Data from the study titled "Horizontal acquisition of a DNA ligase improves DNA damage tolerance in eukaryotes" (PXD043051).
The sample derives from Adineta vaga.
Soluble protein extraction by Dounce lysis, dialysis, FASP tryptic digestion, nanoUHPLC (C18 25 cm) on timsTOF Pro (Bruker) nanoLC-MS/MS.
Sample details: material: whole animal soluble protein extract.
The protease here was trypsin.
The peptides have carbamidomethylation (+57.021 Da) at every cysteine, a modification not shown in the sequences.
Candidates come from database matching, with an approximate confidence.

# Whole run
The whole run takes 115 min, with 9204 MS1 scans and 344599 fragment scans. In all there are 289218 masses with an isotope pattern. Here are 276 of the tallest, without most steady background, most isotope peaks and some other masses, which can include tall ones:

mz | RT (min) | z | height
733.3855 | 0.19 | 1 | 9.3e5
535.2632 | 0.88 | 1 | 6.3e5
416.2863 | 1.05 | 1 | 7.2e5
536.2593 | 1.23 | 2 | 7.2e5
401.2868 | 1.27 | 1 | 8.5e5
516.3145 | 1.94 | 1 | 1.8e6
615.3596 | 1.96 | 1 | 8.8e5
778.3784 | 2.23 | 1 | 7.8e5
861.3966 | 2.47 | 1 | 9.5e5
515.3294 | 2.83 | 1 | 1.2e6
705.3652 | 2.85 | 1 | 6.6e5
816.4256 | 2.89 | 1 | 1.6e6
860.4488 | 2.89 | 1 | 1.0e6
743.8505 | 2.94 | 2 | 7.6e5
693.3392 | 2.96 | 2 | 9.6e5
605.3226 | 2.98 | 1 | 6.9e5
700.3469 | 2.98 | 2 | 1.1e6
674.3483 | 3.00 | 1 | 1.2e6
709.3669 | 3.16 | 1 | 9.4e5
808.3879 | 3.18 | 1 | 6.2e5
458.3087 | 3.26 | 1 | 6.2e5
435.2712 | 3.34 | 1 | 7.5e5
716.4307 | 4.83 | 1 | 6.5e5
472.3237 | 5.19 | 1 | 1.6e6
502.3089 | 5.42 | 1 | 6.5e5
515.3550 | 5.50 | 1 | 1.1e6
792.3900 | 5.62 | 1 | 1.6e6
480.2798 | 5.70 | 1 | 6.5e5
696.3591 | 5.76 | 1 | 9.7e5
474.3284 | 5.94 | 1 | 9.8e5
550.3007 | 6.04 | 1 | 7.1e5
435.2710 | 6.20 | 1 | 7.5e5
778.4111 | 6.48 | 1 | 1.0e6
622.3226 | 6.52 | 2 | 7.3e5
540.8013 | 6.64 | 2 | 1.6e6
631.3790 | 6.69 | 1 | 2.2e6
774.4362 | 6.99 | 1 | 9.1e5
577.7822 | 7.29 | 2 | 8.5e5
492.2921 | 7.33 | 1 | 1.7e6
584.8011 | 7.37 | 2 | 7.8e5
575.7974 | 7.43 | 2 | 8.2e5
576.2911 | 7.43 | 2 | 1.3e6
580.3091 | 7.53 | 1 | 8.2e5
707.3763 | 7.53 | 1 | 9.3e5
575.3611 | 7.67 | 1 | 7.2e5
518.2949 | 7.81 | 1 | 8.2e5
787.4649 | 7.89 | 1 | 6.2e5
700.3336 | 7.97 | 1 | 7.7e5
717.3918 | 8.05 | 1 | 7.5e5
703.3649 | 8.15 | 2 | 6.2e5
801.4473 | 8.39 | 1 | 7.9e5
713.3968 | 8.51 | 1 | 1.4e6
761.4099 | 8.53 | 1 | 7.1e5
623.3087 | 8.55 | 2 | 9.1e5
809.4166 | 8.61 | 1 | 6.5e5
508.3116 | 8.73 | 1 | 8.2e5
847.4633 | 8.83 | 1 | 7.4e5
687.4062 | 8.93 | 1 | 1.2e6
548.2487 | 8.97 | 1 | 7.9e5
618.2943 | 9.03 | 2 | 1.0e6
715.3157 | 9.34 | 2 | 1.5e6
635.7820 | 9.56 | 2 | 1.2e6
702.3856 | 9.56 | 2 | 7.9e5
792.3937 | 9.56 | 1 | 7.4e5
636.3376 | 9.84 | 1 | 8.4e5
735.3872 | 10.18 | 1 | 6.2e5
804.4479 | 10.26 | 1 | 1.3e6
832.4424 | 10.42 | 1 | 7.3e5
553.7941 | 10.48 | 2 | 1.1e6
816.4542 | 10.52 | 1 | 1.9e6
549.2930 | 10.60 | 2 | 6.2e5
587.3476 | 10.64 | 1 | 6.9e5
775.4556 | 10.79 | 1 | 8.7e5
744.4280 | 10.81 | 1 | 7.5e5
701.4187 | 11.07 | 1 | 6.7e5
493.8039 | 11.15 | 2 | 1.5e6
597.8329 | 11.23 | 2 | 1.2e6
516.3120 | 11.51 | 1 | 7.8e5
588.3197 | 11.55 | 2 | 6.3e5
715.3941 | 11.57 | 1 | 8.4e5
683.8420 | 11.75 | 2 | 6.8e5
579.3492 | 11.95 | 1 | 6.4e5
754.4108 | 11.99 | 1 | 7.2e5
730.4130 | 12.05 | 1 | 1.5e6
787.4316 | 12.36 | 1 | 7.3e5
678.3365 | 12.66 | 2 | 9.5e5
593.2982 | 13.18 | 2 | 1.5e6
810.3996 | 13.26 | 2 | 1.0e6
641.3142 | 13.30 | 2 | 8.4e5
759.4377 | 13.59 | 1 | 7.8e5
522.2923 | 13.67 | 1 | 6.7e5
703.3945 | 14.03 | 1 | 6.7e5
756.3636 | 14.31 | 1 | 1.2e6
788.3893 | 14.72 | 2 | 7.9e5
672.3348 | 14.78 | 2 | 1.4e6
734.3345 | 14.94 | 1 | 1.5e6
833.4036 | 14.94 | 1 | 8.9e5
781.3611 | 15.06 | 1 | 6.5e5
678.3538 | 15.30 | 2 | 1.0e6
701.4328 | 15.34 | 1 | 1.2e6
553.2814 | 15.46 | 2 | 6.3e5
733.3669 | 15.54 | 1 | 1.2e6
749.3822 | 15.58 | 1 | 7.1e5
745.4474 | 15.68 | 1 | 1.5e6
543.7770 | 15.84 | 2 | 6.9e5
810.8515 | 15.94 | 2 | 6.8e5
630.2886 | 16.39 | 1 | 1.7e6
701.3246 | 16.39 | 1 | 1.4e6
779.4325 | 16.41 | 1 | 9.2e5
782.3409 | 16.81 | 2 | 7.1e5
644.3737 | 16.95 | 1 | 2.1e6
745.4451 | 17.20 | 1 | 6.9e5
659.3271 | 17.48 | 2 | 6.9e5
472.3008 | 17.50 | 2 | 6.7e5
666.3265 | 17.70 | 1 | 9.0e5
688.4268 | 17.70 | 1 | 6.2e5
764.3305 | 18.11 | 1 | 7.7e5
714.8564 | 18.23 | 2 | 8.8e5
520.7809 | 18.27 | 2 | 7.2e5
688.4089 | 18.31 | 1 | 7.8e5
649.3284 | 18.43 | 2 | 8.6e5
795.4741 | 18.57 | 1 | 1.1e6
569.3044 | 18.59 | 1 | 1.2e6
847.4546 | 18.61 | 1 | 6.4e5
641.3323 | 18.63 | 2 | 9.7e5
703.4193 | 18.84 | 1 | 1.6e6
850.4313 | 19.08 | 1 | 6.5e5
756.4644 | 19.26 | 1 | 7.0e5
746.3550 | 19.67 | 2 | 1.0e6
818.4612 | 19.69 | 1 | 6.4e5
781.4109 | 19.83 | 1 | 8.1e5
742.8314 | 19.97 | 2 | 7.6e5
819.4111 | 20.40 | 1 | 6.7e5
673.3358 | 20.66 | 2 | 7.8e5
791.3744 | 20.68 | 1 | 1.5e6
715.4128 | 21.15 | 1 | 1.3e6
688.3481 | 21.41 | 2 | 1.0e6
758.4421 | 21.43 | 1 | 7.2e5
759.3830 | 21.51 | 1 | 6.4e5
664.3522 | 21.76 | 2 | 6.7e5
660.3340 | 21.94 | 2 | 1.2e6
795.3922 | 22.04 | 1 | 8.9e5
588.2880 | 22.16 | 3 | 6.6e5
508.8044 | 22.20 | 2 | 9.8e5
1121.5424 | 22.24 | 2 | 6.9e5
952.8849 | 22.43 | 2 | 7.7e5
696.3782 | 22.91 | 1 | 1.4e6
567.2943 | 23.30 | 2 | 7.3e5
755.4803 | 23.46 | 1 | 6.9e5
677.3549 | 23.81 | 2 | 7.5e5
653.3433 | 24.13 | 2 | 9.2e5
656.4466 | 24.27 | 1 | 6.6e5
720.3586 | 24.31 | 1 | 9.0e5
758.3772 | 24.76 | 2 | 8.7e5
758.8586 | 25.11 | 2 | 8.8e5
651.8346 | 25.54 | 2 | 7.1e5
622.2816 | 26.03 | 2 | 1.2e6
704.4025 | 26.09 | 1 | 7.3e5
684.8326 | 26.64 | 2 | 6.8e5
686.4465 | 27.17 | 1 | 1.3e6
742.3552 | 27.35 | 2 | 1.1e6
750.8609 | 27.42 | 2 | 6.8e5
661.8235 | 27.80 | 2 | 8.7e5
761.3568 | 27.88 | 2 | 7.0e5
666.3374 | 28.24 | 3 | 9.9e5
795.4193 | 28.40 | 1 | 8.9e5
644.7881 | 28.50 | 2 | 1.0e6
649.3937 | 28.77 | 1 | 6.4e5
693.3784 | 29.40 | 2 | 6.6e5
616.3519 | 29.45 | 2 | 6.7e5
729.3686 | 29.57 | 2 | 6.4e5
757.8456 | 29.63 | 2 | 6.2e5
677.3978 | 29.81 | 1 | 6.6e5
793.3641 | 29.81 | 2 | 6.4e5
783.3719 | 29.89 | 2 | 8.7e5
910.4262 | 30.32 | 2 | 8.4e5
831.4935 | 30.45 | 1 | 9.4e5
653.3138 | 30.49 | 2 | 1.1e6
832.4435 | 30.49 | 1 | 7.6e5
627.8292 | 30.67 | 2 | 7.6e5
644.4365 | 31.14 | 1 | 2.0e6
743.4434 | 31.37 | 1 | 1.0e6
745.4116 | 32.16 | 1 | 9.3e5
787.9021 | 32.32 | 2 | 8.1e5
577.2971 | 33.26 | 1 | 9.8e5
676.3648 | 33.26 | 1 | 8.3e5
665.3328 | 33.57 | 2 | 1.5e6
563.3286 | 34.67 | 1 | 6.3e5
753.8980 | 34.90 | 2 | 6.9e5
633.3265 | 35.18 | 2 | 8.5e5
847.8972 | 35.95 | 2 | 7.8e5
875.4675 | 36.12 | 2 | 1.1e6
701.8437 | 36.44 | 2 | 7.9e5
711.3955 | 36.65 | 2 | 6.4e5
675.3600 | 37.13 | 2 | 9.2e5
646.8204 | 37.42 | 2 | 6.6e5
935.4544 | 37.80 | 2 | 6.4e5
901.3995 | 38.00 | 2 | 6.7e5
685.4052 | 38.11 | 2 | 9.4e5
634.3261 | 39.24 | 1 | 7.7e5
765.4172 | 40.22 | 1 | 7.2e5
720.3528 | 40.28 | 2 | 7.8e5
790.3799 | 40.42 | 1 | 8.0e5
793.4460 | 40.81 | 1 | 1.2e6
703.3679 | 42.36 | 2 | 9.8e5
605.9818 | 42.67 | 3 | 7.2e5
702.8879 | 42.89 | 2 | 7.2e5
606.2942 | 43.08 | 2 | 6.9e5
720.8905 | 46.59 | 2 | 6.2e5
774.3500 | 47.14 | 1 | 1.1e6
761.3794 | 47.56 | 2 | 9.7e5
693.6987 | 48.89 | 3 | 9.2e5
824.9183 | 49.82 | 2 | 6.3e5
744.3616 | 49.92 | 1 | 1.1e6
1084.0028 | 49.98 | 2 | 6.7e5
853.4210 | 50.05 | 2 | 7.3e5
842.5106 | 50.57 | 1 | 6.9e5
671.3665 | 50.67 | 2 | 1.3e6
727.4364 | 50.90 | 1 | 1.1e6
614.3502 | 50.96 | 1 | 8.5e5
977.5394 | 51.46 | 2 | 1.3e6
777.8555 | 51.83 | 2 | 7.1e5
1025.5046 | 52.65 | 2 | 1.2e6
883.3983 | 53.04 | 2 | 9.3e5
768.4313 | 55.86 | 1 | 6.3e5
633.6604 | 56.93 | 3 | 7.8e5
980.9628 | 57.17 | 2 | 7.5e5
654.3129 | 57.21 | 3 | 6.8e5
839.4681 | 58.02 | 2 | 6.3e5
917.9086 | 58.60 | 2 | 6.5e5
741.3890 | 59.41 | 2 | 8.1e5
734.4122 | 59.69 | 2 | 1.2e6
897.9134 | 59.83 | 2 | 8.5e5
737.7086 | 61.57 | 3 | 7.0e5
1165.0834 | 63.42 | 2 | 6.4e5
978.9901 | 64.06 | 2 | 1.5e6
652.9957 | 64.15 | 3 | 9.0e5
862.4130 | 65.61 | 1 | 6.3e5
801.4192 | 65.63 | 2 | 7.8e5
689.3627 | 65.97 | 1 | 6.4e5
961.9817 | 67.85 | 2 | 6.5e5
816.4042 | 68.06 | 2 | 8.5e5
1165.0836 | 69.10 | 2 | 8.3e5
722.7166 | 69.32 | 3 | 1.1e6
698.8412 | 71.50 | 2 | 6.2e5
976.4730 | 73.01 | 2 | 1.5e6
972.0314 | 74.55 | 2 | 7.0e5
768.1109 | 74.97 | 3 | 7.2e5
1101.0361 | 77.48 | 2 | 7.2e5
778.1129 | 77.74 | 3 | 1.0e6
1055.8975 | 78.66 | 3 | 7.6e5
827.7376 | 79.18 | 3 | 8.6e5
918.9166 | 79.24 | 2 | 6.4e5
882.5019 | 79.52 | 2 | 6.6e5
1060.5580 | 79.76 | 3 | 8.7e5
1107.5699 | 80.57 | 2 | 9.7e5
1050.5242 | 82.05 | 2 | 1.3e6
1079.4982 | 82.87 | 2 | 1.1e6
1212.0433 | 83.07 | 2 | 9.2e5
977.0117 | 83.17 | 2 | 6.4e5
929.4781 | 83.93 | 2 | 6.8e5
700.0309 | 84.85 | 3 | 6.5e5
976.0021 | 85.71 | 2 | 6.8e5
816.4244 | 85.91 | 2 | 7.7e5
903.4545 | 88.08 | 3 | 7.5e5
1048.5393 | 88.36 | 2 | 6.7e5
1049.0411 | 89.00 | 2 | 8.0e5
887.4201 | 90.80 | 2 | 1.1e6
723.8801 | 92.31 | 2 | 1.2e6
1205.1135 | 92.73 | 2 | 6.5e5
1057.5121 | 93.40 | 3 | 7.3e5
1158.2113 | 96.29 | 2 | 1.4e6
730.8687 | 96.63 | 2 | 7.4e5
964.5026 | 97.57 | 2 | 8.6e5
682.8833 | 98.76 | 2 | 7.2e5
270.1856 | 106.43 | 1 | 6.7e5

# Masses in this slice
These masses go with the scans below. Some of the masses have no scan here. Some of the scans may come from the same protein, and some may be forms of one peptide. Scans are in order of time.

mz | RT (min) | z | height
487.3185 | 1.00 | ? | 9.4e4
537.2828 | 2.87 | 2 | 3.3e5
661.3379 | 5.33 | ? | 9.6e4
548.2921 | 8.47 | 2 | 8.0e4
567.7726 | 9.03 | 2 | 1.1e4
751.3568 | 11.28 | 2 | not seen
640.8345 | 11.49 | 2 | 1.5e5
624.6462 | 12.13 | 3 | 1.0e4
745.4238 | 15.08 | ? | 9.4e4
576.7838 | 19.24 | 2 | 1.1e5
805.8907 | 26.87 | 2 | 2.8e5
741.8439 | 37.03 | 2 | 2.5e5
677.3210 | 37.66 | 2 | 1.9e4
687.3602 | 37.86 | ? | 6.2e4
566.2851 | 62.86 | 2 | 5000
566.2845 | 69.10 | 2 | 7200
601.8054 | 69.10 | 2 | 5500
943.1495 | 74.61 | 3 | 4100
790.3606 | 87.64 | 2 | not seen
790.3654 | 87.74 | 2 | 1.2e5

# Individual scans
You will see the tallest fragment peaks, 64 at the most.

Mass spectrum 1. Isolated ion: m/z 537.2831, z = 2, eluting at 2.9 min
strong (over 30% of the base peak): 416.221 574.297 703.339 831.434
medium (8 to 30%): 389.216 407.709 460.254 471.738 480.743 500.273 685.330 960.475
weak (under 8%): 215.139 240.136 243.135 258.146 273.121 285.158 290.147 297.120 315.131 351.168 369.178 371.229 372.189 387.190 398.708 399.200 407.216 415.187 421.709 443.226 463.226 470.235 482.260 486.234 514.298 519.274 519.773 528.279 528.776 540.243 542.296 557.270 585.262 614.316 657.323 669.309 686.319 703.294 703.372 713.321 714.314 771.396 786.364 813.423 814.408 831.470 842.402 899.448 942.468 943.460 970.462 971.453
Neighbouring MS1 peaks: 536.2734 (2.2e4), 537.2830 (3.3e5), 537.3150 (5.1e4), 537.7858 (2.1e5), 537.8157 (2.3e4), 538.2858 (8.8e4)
Possible sequences:
- LEKENAVDR: confident, 99%
Ion assignments:
a2: 215.139
int EK-H2O: 240.136
b2: 243.135
int EK: 258.146
y2-NH3: 273.121
int NAV: 285.158
y2: 290.147
int ENA-H2O: 297.120
int ENA: 315.131
int EKE-H2O: 369.178
b3: 371.229
y3-NH3: 372.189
int EKE: 387.190
y3: 389.216
y7-H2O++: 407.216
y7-NH3++: 407.709
y7++: 416.221
y4-NH3: 443.226
y4: 460.254
y8-H2O++: 471.738
y8++: 480.743
b4-H2O: 482.260
b4: 500.273
prec-H2O++: 528.279
prec-NH3++: 528.776
y5-NH3: 557.270
y5: 574.297
b5: 614.316
y6-H2O: 685.330
y6-NH3: 686.319
y6: 703.339
y7-H2O: 813.423
y7-NH3: 814.408
y7: 831.434
b8: 899.448
y8-H2O: 942.468
y8: 960.475

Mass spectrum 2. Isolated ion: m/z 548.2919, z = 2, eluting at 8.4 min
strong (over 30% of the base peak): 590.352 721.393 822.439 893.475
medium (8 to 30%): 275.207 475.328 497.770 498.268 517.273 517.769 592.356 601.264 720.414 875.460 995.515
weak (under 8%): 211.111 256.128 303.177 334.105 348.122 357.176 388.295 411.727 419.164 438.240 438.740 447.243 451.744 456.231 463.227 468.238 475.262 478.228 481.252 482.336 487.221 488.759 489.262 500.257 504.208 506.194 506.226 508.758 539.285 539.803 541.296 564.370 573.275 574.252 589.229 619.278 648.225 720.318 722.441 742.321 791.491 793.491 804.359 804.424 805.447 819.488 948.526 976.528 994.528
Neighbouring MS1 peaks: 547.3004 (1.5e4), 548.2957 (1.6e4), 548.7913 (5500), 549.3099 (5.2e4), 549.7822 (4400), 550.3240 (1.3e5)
Possible sequences:
- TTATMDSIKK: confident, 99%
Ion assignments:
b3-H2O: 256.128
y2: 275.207
int MDS: 334.105
int TMD: 348.122
b4-H2O: 357.176
y3: 388.295
y7++: 411.727
int ATMD: 419.164
y8-H2O++: 438.240
y8++: 447.243
y4: 475.328
y9-H2O++: 488.759
y9-H2O++ iso1: 489.262
y9++: 497.770
b5: 506.226
prec-H2O++: 539.285
y5: 590.352
y6: 721.393
y7-H2O: 804.424
y7: 822.439
y8-H2O: 875.460
y8: 893.475
y9-H2O: 976.528
y9: 994.528

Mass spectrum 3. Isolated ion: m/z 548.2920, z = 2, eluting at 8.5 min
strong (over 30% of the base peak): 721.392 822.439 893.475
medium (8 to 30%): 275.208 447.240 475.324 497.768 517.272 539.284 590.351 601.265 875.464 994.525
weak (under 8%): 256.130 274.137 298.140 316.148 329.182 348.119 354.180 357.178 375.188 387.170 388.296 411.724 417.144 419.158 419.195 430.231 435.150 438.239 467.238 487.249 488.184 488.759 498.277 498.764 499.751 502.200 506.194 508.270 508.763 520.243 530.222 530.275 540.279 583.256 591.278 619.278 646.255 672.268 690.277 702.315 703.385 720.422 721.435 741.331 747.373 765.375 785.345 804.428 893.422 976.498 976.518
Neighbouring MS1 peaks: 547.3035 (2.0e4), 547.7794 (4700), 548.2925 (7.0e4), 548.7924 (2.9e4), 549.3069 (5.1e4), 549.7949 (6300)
The same precursor as scan 2 and at about the same time. Shared peaks include scan 2's y5, y6, y7, y7++, y8, y8++, y9 and y9++.
Possible sequences:
- TTATMDSIKK: confident, 99%
Ion assignments:
b3-H2O: 256.130
b3: 274.137
y2: 275.208
int DSI-H2O: 298.140
int DSI: 316.148
b4-H2O: 357.178
b4: 375.188
y3: 388.296
y7++: 411.724
int ATMD: 419.158
y8-H2O++: 438.239
y8++: 447.240
y4: 475.324
y9-H2O++: 488.759
y9++: 497.768
prec-H2O++: 539.284
y5: 590.351
b7-H2O: 690.277
y6-H2O: 703.385
y6: 721.392
y7-H2O: 804.428
y7: 822.439
y8-H2O: 875.464
y8: 893.475
y9-H2O: 976.518
y9: 994.525

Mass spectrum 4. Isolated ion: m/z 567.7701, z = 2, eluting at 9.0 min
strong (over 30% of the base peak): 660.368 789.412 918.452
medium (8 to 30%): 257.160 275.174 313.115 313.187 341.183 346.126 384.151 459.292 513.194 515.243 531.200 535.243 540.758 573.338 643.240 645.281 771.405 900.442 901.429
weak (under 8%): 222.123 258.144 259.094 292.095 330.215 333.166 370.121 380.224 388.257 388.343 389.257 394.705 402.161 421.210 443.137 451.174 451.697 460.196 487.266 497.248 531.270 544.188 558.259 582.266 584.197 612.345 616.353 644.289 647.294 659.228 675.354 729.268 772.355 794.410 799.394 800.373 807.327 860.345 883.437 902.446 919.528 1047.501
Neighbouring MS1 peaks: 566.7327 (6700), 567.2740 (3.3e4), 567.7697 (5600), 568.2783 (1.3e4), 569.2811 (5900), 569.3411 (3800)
Possible sequences:
- SEEESNALQK: confident, 99%
Ion assignments:
y2-H2O: 257.160
y2-NH3: 258.144
int EE: 259.094
y2: 275.174
int ALQ: 313.187
b3: 346.126
y3: 388.257
int ESNA: 402.161
y4: 459.292
y9-H2O++: 515.243
b5-H2O: 544.188
y5: 573.338
y6: 660.368
b7-H2O: 729.268
y7-H2O: 771.405
y7: 789.412
y8-H2O: 900.442
y8-NH3: 901.429
y8: 918.452
y9: 1047.501

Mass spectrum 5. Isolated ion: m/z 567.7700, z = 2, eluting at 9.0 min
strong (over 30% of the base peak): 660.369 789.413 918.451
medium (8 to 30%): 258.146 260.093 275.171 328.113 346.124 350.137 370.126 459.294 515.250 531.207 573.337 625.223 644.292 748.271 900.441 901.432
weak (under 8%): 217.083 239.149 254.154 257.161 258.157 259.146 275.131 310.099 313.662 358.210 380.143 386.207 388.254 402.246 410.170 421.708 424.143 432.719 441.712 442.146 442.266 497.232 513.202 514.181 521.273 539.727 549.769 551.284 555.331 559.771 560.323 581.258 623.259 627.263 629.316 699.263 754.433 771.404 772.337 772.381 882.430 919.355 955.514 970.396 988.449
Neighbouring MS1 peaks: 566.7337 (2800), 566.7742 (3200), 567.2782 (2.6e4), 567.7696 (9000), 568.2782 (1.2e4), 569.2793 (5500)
The same precursor as scan 4 and at about the same time. The peaks in common include scan 4's b3, y2, y3, y4, y5, y6, y7 and y8.
Possible sequences:
- SEEESNALQK: confident, 99%
Ion assignments:
b2: 217.083
y2-H2O: 257.161
y2-NH3: 258.146
y2: 275.171
b3-H2O: 328.113
b3: 346.124
y7-H2O++: 386.207
y3: 388.254
y4-NH3: 442.266
y4: 459.294
y9-H2O++: 515.250
y5: 573.337
y6: 660.369
y7-H2O: 771.404
y7-NH3: 772.381
y7: 789.413
y8-H2O: 900.441
y8-NH3: 901.432
y8: 918.451

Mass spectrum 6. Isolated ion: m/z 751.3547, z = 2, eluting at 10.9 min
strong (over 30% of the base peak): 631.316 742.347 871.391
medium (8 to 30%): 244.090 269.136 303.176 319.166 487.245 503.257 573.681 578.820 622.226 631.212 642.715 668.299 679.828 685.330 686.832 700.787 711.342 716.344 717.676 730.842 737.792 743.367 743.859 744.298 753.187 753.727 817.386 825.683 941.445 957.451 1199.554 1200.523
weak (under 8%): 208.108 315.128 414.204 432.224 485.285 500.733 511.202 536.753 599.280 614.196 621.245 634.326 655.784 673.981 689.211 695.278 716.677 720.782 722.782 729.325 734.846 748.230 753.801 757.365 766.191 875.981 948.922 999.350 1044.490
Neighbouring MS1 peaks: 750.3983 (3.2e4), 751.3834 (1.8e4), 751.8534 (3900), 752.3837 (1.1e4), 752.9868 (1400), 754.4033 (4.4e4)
Possible sequences:
- ENAVDRADQAEQR: confident, 99%
Ion assignments:
b2: 244.090
y2: 303.176
b3: 315.128
b4: 414.204
y3: 432.224
y8++: 487.245
y4: 503.257
y5: 631.316
b12-NH3++: 655.784
b6-NH3: 668.299
b6: 685.330
y12++: 686.832
y6-NH3: 729.325
prec-H2O++: 742.347
y7: 817.386
b8: 871.391

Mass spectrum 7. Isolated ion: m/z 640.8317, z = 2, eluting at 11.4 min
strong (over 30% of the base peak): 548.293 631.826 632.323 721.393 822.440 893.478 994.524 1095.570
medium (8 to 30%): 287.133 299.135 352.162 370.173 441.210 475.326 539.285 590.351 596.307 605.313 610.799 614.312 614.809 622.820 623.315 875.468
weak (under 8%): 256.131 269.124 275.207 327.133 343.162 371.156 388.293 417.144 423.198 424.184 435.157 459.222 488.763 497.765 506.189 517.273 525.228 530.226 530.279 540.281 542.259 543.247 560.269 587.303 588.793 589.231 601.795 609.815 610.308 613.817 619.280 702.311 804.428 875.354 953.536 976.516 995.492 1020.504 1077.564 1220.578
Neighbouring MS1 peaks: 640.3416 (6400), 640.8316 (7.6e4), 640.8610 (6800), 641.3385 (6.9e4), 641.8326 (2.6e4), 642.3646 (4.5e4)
Against scan 3, the neutral mass is about 185.08 Da heavier. The peaks in common include that scan's y3, y4, y5, y6, y7, y8, y9 and y9++. Moved by the same mass: scan 3's b3 to 459.222 (b5 here), b4 to 560.269 (b6 here).
Possible sequences:
- ANTTATMDSIKK: confident, 99%
Ion assignments:
b3-H2O: 269.124
y2: 275.207
b3: 287.133
b4-H2O: 370.173
b4-NH3: 371.156
y3: 388.293
int TMDS: 435.157
b5-H2O: 441.210
b5: 459.222
y4: 475.326
y9-H2O++: 488.763
y9++: 497.765
y10-H2O++: 539.285
b6-H2O: 542.259
b6-NH3: 543.247
y10++: 548.293
b6: 560.269
y5: 590.351
y11-H2O++: 596.307
y11++: 605.313
prec-H2O++: 631.826
prec-NH3++: 632.323
y6: 721.393
y7-H2O: 804.428
y7: 822.440
b9-H2O: 875.354
y8-H2O: 875.468
y8: 893.478
y9-H2O: 976.516
y9: 994.524
y10-H2O: 1077.564
y10: 1095.570

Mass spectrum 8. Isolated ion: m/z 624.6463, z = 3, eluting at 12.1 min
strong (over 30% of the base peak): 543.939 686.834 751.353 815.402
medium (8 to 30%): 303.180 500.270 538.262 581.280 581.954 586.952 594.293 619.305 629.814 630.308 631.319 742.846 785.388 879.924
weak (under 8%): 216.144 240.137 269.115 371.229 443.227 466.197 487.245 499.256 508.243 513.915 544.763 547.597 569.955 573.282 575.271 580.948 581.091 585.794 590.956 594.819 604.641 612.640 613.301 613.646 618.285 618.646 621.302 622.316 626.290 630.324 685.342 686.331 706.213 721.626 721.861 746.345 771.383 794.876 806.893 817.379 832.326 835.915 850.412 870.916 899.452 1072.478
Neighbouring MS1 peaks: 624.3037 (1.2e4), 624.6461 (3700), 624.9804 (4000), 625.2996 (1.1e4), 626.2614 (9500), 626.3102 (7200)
Compared with scan 6, the neutral mass is about 370.22 Da heavier. Shared peaks include that scan's y2, y5, y7, y8++ and y12++. Moved by the same mass: scan 6's b3 to 685.342 (b6 here).
Possible sequences:
- LEKENAVDRADQAEQR: confident, 99%
Ion assignments:
y2: 303.180
b3: 371.229
int KENA: 443.227
y8++: 487.245
b4: 500.270
y14+++: 543.939
y9++: 544.763
y15+++: 586.952
y10++: 594.293
y5-H2O: 613.301
prec-H2O+++: 618.646
b11++: 621.302
y11++: 629.814
y5: 631.319
b6: 685.342
y12++: 686.834
y13-NH3++: 742.846
y6: 746.345
y13++: 751.353
b14++: 785.388
y14-NH3++: 806.893
y14++: 815.402
y7: 817.379
y15-H2O++: 870.916
y15++: 879.924
b8: 899.452

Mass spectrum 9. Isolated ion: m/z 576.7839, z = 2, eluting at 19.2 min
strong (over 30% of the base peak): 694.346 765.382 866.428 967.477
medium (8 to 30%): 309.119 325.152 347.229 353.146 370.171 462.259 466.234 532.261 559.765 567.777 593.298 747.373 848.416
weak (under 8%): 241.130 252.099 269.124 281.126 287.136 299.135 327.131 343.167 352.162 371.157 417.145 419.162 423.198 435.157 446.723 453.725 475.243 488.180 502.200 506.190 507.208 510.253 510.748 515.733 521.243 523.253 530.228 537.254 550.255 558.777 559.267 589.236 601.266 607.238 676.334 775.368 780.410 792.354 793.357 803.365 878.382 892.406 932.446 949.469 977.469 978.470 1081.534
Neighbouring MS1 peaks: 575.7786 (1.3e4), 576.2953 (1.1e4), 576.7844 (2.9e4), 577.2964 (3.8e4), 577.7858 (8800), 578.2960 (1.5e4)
Relative to scan 7, this peptide measures about 128.10 Da lighter. Recurring here: scan 7's b3. Shifted by that mass: that scan's y4 to 347.229 (y3 here), y5 to 462.259 (y4 here), y6 to 593.298 (y5 here), y7 to 694.346 (y6 here), y8 to 765.382 (y7 here).
Possible sequences:
- ANTTATMDSIK: confident, 99%
Ion assignments:
b3-H2O: 269.124
b3: 287.136
y3: 347.229
b4-H2O: 370.171
b4-NH3: 371.157
int ATMD: 419.162
int TMDS: 435.157
y4: 462.259
y9-H2O++: 475.243
y10-H2O++: 532.261
prec-H2O++: 567.777
y5: 593.298
y6-H2O: 676.334
y6: 694.346
y7-H2O: 747.373
y7: 765.382
y8-H2O: 848.416
y8: 866.428
y9-H2O: 949.469
y9: 967.477

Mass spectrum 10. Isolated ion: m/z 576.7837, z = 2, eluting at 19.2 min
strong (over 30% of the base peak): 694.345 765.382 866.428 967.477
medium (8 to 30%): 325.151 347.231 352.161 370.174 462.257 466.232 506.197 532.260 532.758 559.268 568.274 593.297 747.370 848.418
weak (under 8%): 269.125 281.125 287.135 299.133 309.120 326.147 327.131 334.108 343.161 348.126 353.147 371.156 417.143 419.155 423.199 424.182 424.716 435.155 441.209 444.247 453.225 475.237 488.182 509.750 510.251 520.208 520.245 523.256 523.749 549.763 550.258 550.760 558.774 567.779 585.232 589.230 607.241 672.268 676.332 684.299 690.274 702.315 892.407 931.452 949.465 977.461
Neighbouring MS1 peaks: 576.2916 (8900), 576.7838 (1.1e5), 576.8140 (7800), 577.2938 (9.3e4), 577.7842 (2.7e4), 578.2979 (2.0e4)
Same precursor as scan 9 and at about the same time. The peaks in common include scan 9's b3, y3, y4, y5, y6, y7, y8 and y9.
Possible sequences:
- ANTTATMDSIK: confident, 99%
Ion assignments:
b3-H2O: 269.125
b3: 287.135
int MDS: 334.108
y3: 347.231
b4-H2O: 370.174
b4-NH3: 371.156
y8-H2O++: 424.716
int TMDS: 435.155
b5-H2O: 441.209
y4-H2O: 444.247
y4: 462.257
y9-H2O++: 475.237
y10-H2O++: 532.260
y10-H2O++ iso1: 532.758
prec-H2O++: 567.779
prec-NH3++: 568.274
y5: 593.297
y6-H2O: 676.332
y6: 694.345
y7-H2O: 747.370
y7: 765.382
y8-H2O: 848.418
y8: 866.428
y9-H2O: 949.465
y9: 967.477

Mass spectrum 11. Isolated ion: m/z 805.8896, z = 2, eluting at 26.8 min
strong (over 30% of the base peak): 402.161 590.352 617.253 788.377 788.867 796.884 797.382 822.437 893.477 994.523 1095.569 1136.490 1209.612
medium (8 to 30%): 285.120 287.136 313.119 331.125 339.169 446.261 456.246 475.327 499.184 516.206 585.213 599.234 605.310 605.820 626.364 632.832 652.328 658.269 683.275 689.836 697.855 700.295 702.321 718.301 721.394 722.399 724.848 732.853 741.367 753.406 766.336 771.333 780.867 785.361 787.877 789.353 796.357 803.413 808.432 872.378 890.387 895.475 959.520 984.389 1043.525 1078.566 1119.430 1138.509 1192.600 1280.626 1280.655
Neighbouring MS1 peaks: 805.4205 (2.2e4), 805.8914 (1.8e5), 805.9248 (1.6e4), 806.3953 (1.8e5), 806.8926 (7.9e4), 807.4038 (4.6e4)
Relative to scan 7, this peptide measures about 330.12 Da heavier. The peaks in common include scan 7's y4, y5, y6, y7, y8, y9, y10 and y11++. Moved by the same mass: scan 7's b3 to 617.253 (b6 here), b6 to 890.387 (b9 here).
Possible sequences:
- [Acetyl]-SSNANTTATMDSIKK: confident, 99%
Ion assignments:
int ANT: 287.136
b3-H2O: 313.119
b3: 331.125
b4: 402.161
y4: 475.327
b5-NH3: 499.184
b5: 516.206
y5: 590.352
b6-H2O: 599.234
y11++: 605.310
b6: 617.253
y13++: 697.855
b7-H2O: 700.295
b7: 718.301
y6: 721.394
y14-NH3++: 732.853
y14++: 741.367
b8-H2O: 771.333
prec-H2O++: 796.884
prec-NH3++: 797.382
y7: 822.437
b9-H2O: 872.378
b9: 890.387
y8: 893.477
y9: 994.523
y10: 1095.569
b11-NH3: 1119.430
y11-NH3: 1192.600
y11: 1209.612
y12: 1280.655

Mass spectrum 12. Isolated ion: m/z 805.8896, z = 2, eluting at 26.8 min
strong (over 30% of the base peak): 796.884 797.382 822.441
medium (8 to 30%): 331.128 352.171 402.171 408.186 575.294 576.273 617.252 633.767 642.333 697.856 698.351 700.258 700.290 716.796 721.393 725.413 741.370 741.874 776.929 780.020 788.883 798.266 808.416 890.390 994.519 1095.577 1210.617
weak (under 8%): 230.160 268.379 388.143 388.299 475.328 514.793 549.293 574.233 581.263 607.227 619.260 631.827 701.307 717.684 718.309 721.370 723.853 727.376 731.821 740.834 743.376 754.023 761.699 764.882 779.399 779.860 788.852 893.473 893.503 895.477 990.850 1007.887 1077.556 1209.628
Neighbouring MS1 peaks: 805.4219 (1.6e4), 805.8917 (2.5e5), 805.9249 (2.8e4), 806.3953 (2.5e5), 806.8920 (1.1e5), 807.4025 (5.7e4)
The same precursor as scan 11 and at about the same time. Recurring here: that scan's y6, y7, y8, y9, y10, y11, y13++ and y14++.
Possible sequences:
- [Acetyl]-SSNANTTATMDSIKK: confident, 99%
Ion assignments:
b3: 331.128
y3: 388.299
b4: 402.171
y4: 475.328
b6: 617.252
y12-H2O++: 631.827
y13++: 697.856
y13++ iso1: 698.351
b7-H2O: 700.290
b7: 718.309
y6: 721.393
y14++: 741.370
y14++ iso1: 741.874
prec-H2O++: 796.884
prec-NH3++: 797.382
y7: 822.441
b9: 890.390
y8: 893.473
y9: 994.519
y10-H2O: 1077.556
y10: 1095.577
y11: 1209.628

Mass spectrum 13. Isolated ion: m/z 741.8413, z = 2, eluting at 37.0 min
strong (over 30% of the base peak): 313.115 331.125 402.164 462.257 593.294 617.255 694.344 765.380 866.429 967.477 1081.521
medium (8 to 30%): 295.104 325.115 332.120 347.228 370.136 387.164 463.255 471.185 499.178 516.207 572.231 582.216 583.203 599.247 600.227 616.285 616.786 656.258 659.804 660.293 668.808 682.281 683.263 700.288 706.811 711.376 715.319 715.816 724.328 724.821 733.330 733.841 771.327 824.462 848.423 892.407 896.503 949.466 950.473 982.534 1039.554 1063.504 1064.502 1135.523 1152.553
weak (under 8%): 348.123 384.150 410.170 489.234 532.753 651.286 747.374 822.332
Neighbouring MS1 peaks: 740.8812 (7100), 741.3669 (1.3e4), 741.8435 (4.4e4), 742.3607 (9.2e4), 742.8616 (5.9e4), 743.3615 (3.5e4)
Relative to scan 11, this peptide measures about 128.10 Da lighter. Recurring here: scan 11's b3, b4, b5 and b6. Shifted by that mass: that scan's y4 to 347.228 (y3 here), y5 to 462.257 (y4 here), y6 to 593.294 (y5 here), y7 to 694.344 (y6 here), y8 to 765.380 (y7 here).
Possible sequences:
- [Acetyl]-SSNANTTATMDSIK: confident, 99%
Ion assignments:
b3-H2O: 313.115
b3: 331.125
y3: 347.228
int TMD: 348.123
b4-H2O: 384.150
int SNAN: 387.164
b4: 402.164
y4: 462.257
b5-NH3: 499.178
b5: 516.207
y10-NH3++: 532.753
y5: 593.294
b6-H2O: 599.247
b6-NH3: 600.227
b6: 617.255
y13-NH3++: 668.808
y6: 694.344
b7-H2O: 700.288
prec-NH3++: 733.330
y7-H2O: 747.374
y7: 765.380
b8-H2O: 771.327
y8-H2O: 848.423
y8: 866.429
y9-H2O: 949.466
y9-H2O iso1: 950.473
y9: 967.477
y10-H2O: 1063.504
y10-NH3: 1064.502
y10: 1081.521
y11-NH3: 1135.523
y11: 1152.553

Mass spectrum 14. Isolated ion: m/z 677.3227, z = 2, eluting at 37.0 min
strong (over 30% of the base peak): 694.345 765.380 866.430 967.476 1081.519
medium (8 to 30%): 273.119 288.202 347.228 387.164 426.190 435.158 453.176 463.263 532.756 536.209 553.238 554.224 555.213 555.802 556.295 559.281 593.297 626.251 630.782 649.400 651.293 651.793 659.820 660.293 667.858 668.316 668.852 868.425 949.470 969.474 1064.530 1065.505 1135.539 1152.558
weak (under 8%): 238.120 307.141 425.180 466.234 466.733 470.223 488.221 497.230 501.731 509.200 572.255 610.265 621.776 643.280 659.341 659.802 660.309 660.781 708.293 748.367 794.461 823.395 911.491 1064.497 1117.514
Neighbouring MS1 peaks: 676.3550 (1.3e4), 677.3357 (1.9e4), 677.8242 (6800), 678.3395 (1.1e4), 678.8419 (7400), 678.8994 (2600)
Relative to scan 9, the neutral mass is about 201.08 Da heavier. The peaks in common include scan 9's y3, y5, y6, y7, y8 and y9.
Possible sequences:
- SNANTTATMDSIK: confident, 99%
Ion assignments:
b3: 273.119
y3: 347.228
b4: 387.164
int TMDS: 435.158
y5: 593.297
b7: 660.293
prec-H2O++: 668.316
y6: 694.345
y7: 765.380
y8: 866.430
y9-H2O: 949.470
y9: 967.476
y10-NH3: 1064.497
y10: 1081.519
y11-NH3: 1135.539
y11: 1152.558

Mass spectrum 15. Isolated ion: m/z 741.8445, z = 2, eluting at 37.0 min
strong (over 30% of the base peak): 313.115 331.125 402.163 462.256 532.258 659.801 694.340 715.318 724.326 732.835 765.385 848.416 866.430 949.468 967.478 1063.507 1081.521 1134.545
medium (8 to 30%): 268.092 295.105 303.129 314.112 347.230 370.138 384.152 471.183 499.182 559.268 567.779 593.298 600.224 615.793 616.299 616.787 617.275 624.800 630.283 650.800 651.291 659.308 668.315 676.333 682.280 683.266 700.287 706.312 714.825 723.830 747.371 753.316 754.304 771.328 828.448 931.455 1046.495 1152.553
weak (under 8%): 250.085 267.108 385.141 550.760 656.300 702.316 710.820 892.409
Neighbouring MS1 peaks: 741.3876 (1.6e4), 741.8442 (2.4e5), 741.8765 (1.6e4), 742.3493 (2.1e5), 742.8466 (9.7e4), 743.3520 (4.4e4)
The same precursor as scan 13 and at about the same time. Shared peaks include scan 13's y4, y5, y6, y7, y8, y9, y10 and y11.
Possible sequences:
- [Acetyl]-SSNANTTATMDSIK: confident, 99%
Ion assignments:
a3: 303.129
b3-H2O: 313.115
b3: 331.125
y3: 347.230
b4-H2O: 384.152
b4: 402.163
y4: 462.256
b5-NH3: 499.182
y10-H2O++: 532.258
y11-H2O++: 567.779
y5: 593.298
b6-NH3: 600.224
y12-H2O++: 624.800
y13-H2O++: 668.315
y6-H2O: 676.333
y6: 694.340
b7-H2O: 700.287
prec-H2O++: 732.835
y7-H2O: 747.371
y7: 765.385
b8-H2O: 771.328
y8-H2O: 848.416
y8: 866.430
y9-H2O: 949.468
y9: 967.478
y10-H2O: 1063.507
y10: 1081.521
y11-H2O: 1134.545
y11: 1152.553

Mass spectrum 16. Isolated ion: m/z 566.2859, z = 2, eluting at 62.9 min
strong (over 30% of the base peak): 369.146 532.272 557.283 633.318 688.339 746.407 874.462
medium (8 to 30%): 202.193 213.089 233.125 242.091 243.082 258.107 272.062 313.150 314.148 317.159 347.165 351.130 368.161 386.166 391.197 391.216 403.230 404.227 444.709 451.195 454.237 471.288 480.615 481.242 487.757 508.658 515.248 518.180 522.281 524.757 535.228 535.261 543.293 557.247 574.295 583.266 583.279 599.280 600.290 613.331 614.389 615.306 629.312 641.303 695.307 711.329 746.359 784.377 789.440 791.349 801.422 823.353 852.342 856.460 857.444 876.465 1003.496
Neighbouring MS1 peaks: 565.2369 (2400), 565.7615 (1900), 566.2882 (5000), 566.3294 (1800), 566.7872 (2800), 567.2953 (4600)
Possible sequences:
- QEQLTEANAK: confident, 99%
Ion assignments:
b2: 258.107
y6++: 317.159
b3-H2O: 368.161
b3-NH3: 369.146
b3: 386.166
y4: 403.230
b4-H2O: 481.242
y5-NH3: 515.248
y5: 532.272
prec-H2O++: 557.283
b5-NH3: 583.266
b5: 600.290
y6-H2O: 615.306
y6: 633.318
b6-H2O: 711.329
y7: 746.407
y8-H2O: 856.460
y8-NH3: 857.444
y8: 874.462
y9: 1003.496

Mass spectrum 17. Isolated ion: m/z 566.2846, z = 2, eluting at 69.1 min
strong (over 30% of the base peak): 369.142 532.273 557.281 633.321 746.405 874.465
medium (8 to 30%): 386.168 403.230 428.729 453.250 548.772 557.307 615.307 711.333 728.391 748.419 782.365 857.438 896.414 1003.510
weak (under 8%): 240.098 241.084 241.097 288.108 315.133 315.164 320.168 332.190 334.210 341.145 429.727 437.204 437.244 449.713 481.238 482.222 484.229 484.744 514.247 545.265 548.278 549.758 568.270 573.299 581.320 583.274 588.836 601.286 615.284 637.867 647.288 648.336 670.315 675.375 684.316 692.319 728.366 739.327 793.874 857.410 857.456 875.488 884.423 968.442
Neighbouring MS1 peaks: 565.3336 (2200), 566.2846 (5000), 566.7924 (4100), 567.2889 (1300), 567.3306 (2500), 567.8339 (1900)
The same precursor as scan 16, but 6 min later. Recurring here: scan 16's b3, y4, y5, y6, y7, y8 and y9.
Possible sequences:
- QEQLTEANAK: confident, 99%
Ion assignments:
b2-H2O: 240.098
b2-NH3: 241.084
int EAN: 315.133
y3-NH3: 315.164
y3: 332.190
b3-NH3: 369.142
b3: 386.168
y4: 403.230
y8-H2O++: 428.729
b4-H2O: 481.238
b4-NH3: 482.222
y5: 532.273
prec-H2O++: 557.281
b5-NH3: 583.274
y6-H2O: 615.307
y6: 633.321
b6-H2O: 711.333
y7-H2O: 728.391
y7: 746.405
b7-H2O: 782.365
y8-NH3: 857.438
y8: 874.465
b8-H2O: 896.414
b9-NH3: 968.442
y9: 1003.510

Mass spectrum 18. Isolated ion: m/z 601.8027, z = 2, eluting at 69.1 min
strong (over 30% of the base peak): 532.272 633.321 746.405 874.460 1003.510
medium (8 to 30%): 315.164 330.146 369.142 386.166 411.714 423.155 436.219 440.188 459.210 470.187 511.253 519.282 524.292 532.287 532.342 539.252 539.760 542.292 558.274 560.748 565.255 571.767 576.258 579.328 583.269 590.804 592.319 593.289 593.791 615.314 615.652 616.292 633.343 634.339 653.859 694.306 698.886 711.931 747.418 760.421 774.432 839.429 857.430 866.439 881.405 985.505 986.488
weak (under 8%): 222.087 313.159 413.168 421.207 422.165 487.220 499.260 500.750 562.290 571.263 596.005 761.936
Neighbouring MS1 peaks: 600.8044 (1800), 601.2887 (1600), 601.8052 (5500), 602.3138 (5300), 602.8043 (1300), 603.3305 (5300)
Against scan 16, this peptide measures about 71.03 Da heavier. The peaks in common include scan 16's y5, y6, y7, y8 and y9.
Possible sequences:
- AQEQLTEANAK: confident, 99%
Ion assignments:
y3-NH3: 315.164
int QEQ: 386.166
y5: 532.272
prec-NH3++: 593.289
prec-NH3++ iso1: 593.791
y6-H2O: 615.314
y6-NH3: 616.292
y6: 633.321
y7: 746.405
y8-NH3: 857.430
y8: 874.460
y9-H2O: 985.505
y9-NH3: 986.488
y9: 1003.510

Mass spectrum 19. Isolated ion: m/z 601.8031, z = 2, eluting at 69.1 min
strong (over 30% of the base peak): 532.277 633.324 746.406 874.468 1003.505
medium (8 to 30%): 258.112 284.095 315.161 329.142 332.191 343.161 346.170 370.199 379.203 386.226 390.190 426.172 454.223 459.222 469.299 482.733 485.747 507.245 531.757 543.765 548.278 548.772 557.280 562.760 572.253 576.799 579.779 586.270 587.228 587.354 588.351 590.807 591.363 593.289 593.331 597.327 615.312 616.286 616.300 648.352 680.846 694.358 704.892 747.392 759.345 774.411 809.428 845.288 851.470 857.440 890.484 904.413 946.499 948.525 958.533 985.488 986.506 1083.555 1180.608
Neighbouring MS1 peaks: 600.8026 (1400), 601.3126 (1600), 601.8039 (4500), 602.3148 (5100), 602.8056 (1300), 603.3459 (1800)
Same precursor as scan 18 and at about the same time. Shared peaks include scan 18's y5, y6, y7, y8 and y9.
Possible sequences:
- AQEQLTEANAK: confident, 99%
Ion assignments:
y3-NH3: 315.161
b3: 329.142
y3: 332.191
y5: 532.277
y10-H2O++: 557.280
prec-NH3++: 593.289
y6-H2O: 615.312
y6-NH3: 616.300
y6: 633.324
y7: 746.406
y8-NH3: 857.440
y8: 874.468
y9-H2O: 985.488
y9: 1003.505

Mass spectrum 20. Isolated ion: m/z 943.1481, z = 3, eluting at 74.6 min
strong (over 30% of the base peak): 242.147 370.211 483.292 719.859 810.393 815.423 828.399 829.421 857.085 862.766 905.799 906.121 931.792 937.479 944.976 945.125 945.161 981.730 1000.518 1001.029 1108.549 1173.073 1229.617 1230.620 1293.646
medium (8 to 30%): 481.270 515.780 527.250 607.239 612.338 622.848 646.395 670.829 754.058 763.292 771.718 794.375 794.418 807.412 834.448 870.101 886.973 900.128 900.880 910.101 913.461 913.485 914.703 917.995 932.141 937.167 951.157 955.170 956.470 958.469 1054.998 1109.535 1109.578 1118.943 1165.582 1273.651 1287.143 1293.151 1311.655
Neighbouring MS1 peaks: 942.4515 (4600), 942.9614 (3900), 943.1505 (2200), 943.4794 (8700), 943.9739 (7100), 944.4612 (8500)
Possible sequences:
- IQQIESELDQAQEQLTEANAKLEAK: tentative, 60%
- anything else: tentative, 40%
Ion assignments:
b2: 242.147
b3: 370.211
b4: 483.292
b5: 612.338
b7-H2O: 810.393
b7: 828.399
y23+++: 862.766
prec-NH3+++: 937.479
y18++: 1000.518
y20++: 1108.549
y21++: 1173.073
y22++: 1229.617
y23++: 1293.646

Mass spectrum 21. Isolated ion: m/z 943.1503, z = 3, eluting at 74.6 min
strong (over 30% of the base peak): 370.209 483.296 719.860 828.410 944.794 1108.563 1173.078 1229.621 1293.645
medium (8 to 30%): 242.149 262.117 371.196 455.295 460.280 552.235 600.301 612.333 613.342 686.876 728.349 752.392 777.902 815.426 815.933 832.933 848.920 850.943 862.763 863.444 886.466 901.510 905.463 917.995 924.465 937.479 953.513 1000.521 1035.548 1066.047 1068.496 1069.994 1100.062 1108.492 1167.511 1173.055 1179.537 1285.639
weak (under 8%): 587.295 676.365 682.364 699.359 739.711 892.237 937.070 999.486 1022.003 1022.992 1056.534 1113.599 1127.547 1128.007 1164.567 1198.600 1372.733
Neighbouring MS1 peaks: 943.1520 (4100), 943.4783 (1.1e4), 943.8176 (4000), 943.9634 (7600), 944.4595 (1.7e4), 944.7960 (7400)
Possible sequences:
- IQQIESELDQAQEQLTEANAKLEAK: fairly confident, 90%
Ion assignments:
b2: 242.149
b3: 370.209
int QIE: 371.196
a4: 455.295
y4: 460.280
b4: 483.296
b5: 612.333
b6: 699.359
y14-H2O++: 777.902
b7: 828.410
y23+++: 862.763
y16++: 886.466
b8-NH3: 924.465
prec-NH3+++: 937.479
y18++: 1000.521
b9: 1056.534
y20-NH3++: 1100.062
y20++: 1108.563
y21-NH3++: 1164.567
y21++: 1173.078
y22++: 1229.621
y23++: 1293.645

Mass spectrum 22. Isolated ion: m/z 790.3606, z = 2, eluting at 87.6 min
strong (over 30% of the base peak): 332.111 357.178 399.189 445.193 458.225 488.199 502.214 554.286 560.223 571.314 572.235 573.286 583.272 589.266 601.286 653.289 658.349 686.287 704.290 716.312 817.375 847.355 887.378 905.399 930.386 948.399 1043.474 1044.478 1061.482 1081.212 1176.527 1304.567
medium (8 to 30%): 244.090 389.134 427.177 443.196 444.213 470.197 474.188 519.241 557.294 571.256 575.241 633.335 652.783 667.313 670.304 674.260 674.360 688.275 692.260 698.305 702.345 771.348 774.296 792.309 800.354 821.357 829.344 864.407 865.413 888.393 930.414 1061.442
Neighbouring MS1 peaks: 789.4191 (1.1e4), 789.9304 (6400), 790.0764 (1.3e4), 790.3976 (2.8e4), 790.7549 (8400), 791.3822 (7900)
Possible sequences:
- GVSDELDMTLNELSG: confident, 99%
Ion assignments:
int SDE: 332.111
int LNE: 357.178
int SDEL: 445.193
int TLNE: 458.225
b5: 488.199
y5-NH3: 502.214
y5: 519.241
a6: 573.286
b6-H2O: 583.272
b6: 601.286
b7-H2O: 698.305
b7: 716.312
b8-H2O: 829.344
b8: 847.355
y8: 864.407
b9-H2O: 930.386
b9: 948.399
b10-H2O: 1043.474
b10: 1061.482
b12: 1304.567

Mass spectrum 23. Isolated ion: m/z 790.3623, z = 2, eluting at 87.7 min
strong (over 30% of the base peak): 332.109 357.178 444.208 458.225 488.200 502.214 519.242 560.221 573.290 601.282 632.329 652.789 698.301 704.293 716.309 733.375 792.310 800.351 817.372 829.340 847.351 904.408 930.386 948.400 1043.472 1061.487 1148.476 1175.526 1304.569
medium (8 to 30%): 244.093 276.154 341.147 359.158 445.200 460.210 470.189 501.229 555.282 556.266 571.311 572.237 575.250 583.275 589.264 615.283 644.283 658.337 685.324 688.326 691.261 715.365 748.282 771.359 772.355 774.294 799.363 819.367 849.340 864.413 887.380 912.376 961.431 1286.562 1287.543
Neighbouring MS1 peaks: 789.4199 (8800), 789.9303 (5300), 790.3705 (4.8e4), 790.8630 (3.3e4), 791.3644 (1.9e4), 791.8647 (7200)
The same precursor as scan 22 and at about the same time. Recurring here: scan 22's b6, b7, b8, b9, b10, b12, y5 and y8.
Possible sequences:
- GVSDELDMTLNELSG: confident, 99%
Ion assignments:
int NE: 244.093
y3: 276.154
int SDE: 332.109
b4-H2O: 341.147
int LNE: 357.178
b4: 359.158
int NELS: 444.208
int TLNE: 458.225
b5-H2O: 470.189
b5: 488.200
y5-H2O: 501.229
y5-NH3: 502.214
y5: 519.242
a6: 573.290
b6-H2O: 583.275
b6: 601.282
y6: 632.329
b7-H2O: 698.301
y7-H2O: 715.365
b7: 716.309
y7: 733.375
b8-H2O: 829.340
b8: 847.351
y8: 864.413
b9-H2O: 930.386
b9: 948.400
y9-H2O: 961.431
b10-H2O: 1043.472
b10: 1061.487
b11: 1175.526
b12-H2O: 1286.562
b12-NH3: 1287.543
b12: 1304.569

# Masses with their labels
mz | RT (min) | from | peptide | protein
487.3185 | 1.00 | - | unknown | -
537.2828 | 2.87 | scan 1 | LEKENAVDR | Tropomyosin (A0A813N2Z0)
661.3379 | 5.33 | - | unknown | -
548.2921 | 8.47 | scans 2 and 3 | TTATMDSIKK | Tropomyosin (A0A813N2Z0)
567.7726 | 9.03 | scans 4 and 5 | SEEESNALQK | Tropomyosin (A0A813N2Z0)
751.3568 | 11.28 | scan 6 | ENAVDRADQAEQR | Tropomyosin (A0A813N2Z0)
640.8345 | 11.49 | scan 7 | ANTTATMDSIKK | Tropomyosin (A0A813N2Z0)
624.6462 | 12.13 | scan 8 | LEKENAVDRADQAEQR | Tropomyosin (A0A813N2Z0)
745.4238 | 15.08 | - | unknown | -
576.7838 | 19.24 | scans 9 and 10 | ANTTATMDSIK | Tropomyosin (A0A813N2Z0)
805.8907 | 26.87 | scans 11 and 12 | [Acetyl]-SSNANTTATMDSIKK | Tropomyosin (A0A813N2Z0)
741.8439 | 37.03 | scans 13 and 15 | [Acetyl]-SSNANTTATMDSIK | Tropomyosin (A0A813N2Z0)
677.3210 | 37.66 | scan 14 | SNANTTATMDSIK | Tropomyosin (A0A813N2Z0)
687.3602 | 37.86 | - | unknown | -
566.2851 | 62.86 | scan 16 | QEQLTEANAK | Tropomyosin (A0A813N2Z0)
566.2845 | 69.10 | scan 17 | QEQLTEANAK | Tropomyosin (A0A813N2Z0)
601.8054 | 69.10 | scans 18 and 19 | AQEQLTEANAK | Tropomyosin (A0A813N2Z0)
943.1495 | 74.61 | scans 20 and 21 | IQQIESELDQAQEQLTEANAKLEAK | Tropomyosin (A0A813N2Z0)
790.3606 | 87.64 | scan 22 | GVSDELDMTLNELSG | a variant or close relative of Tropomyosin (A0A813N2Z0)
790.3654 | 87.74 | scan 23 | GVSDELDMTLNELSG | a variant or close relative of Tropomyosin (A0A813N2Z0)

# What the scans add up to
- Scans 1, 2, 3, 4, 5, 6, 7, 8, 9, 10, 11, 12, 13, 14, 15, 16, 17, 18, 19, 21, 22 and 23: 14 peptides of Tropomyosin (EDS130_LOCUS1051, A0A813N2Z0, Adineta ricciae) or of its close relatives. Scan 20 may belong here too.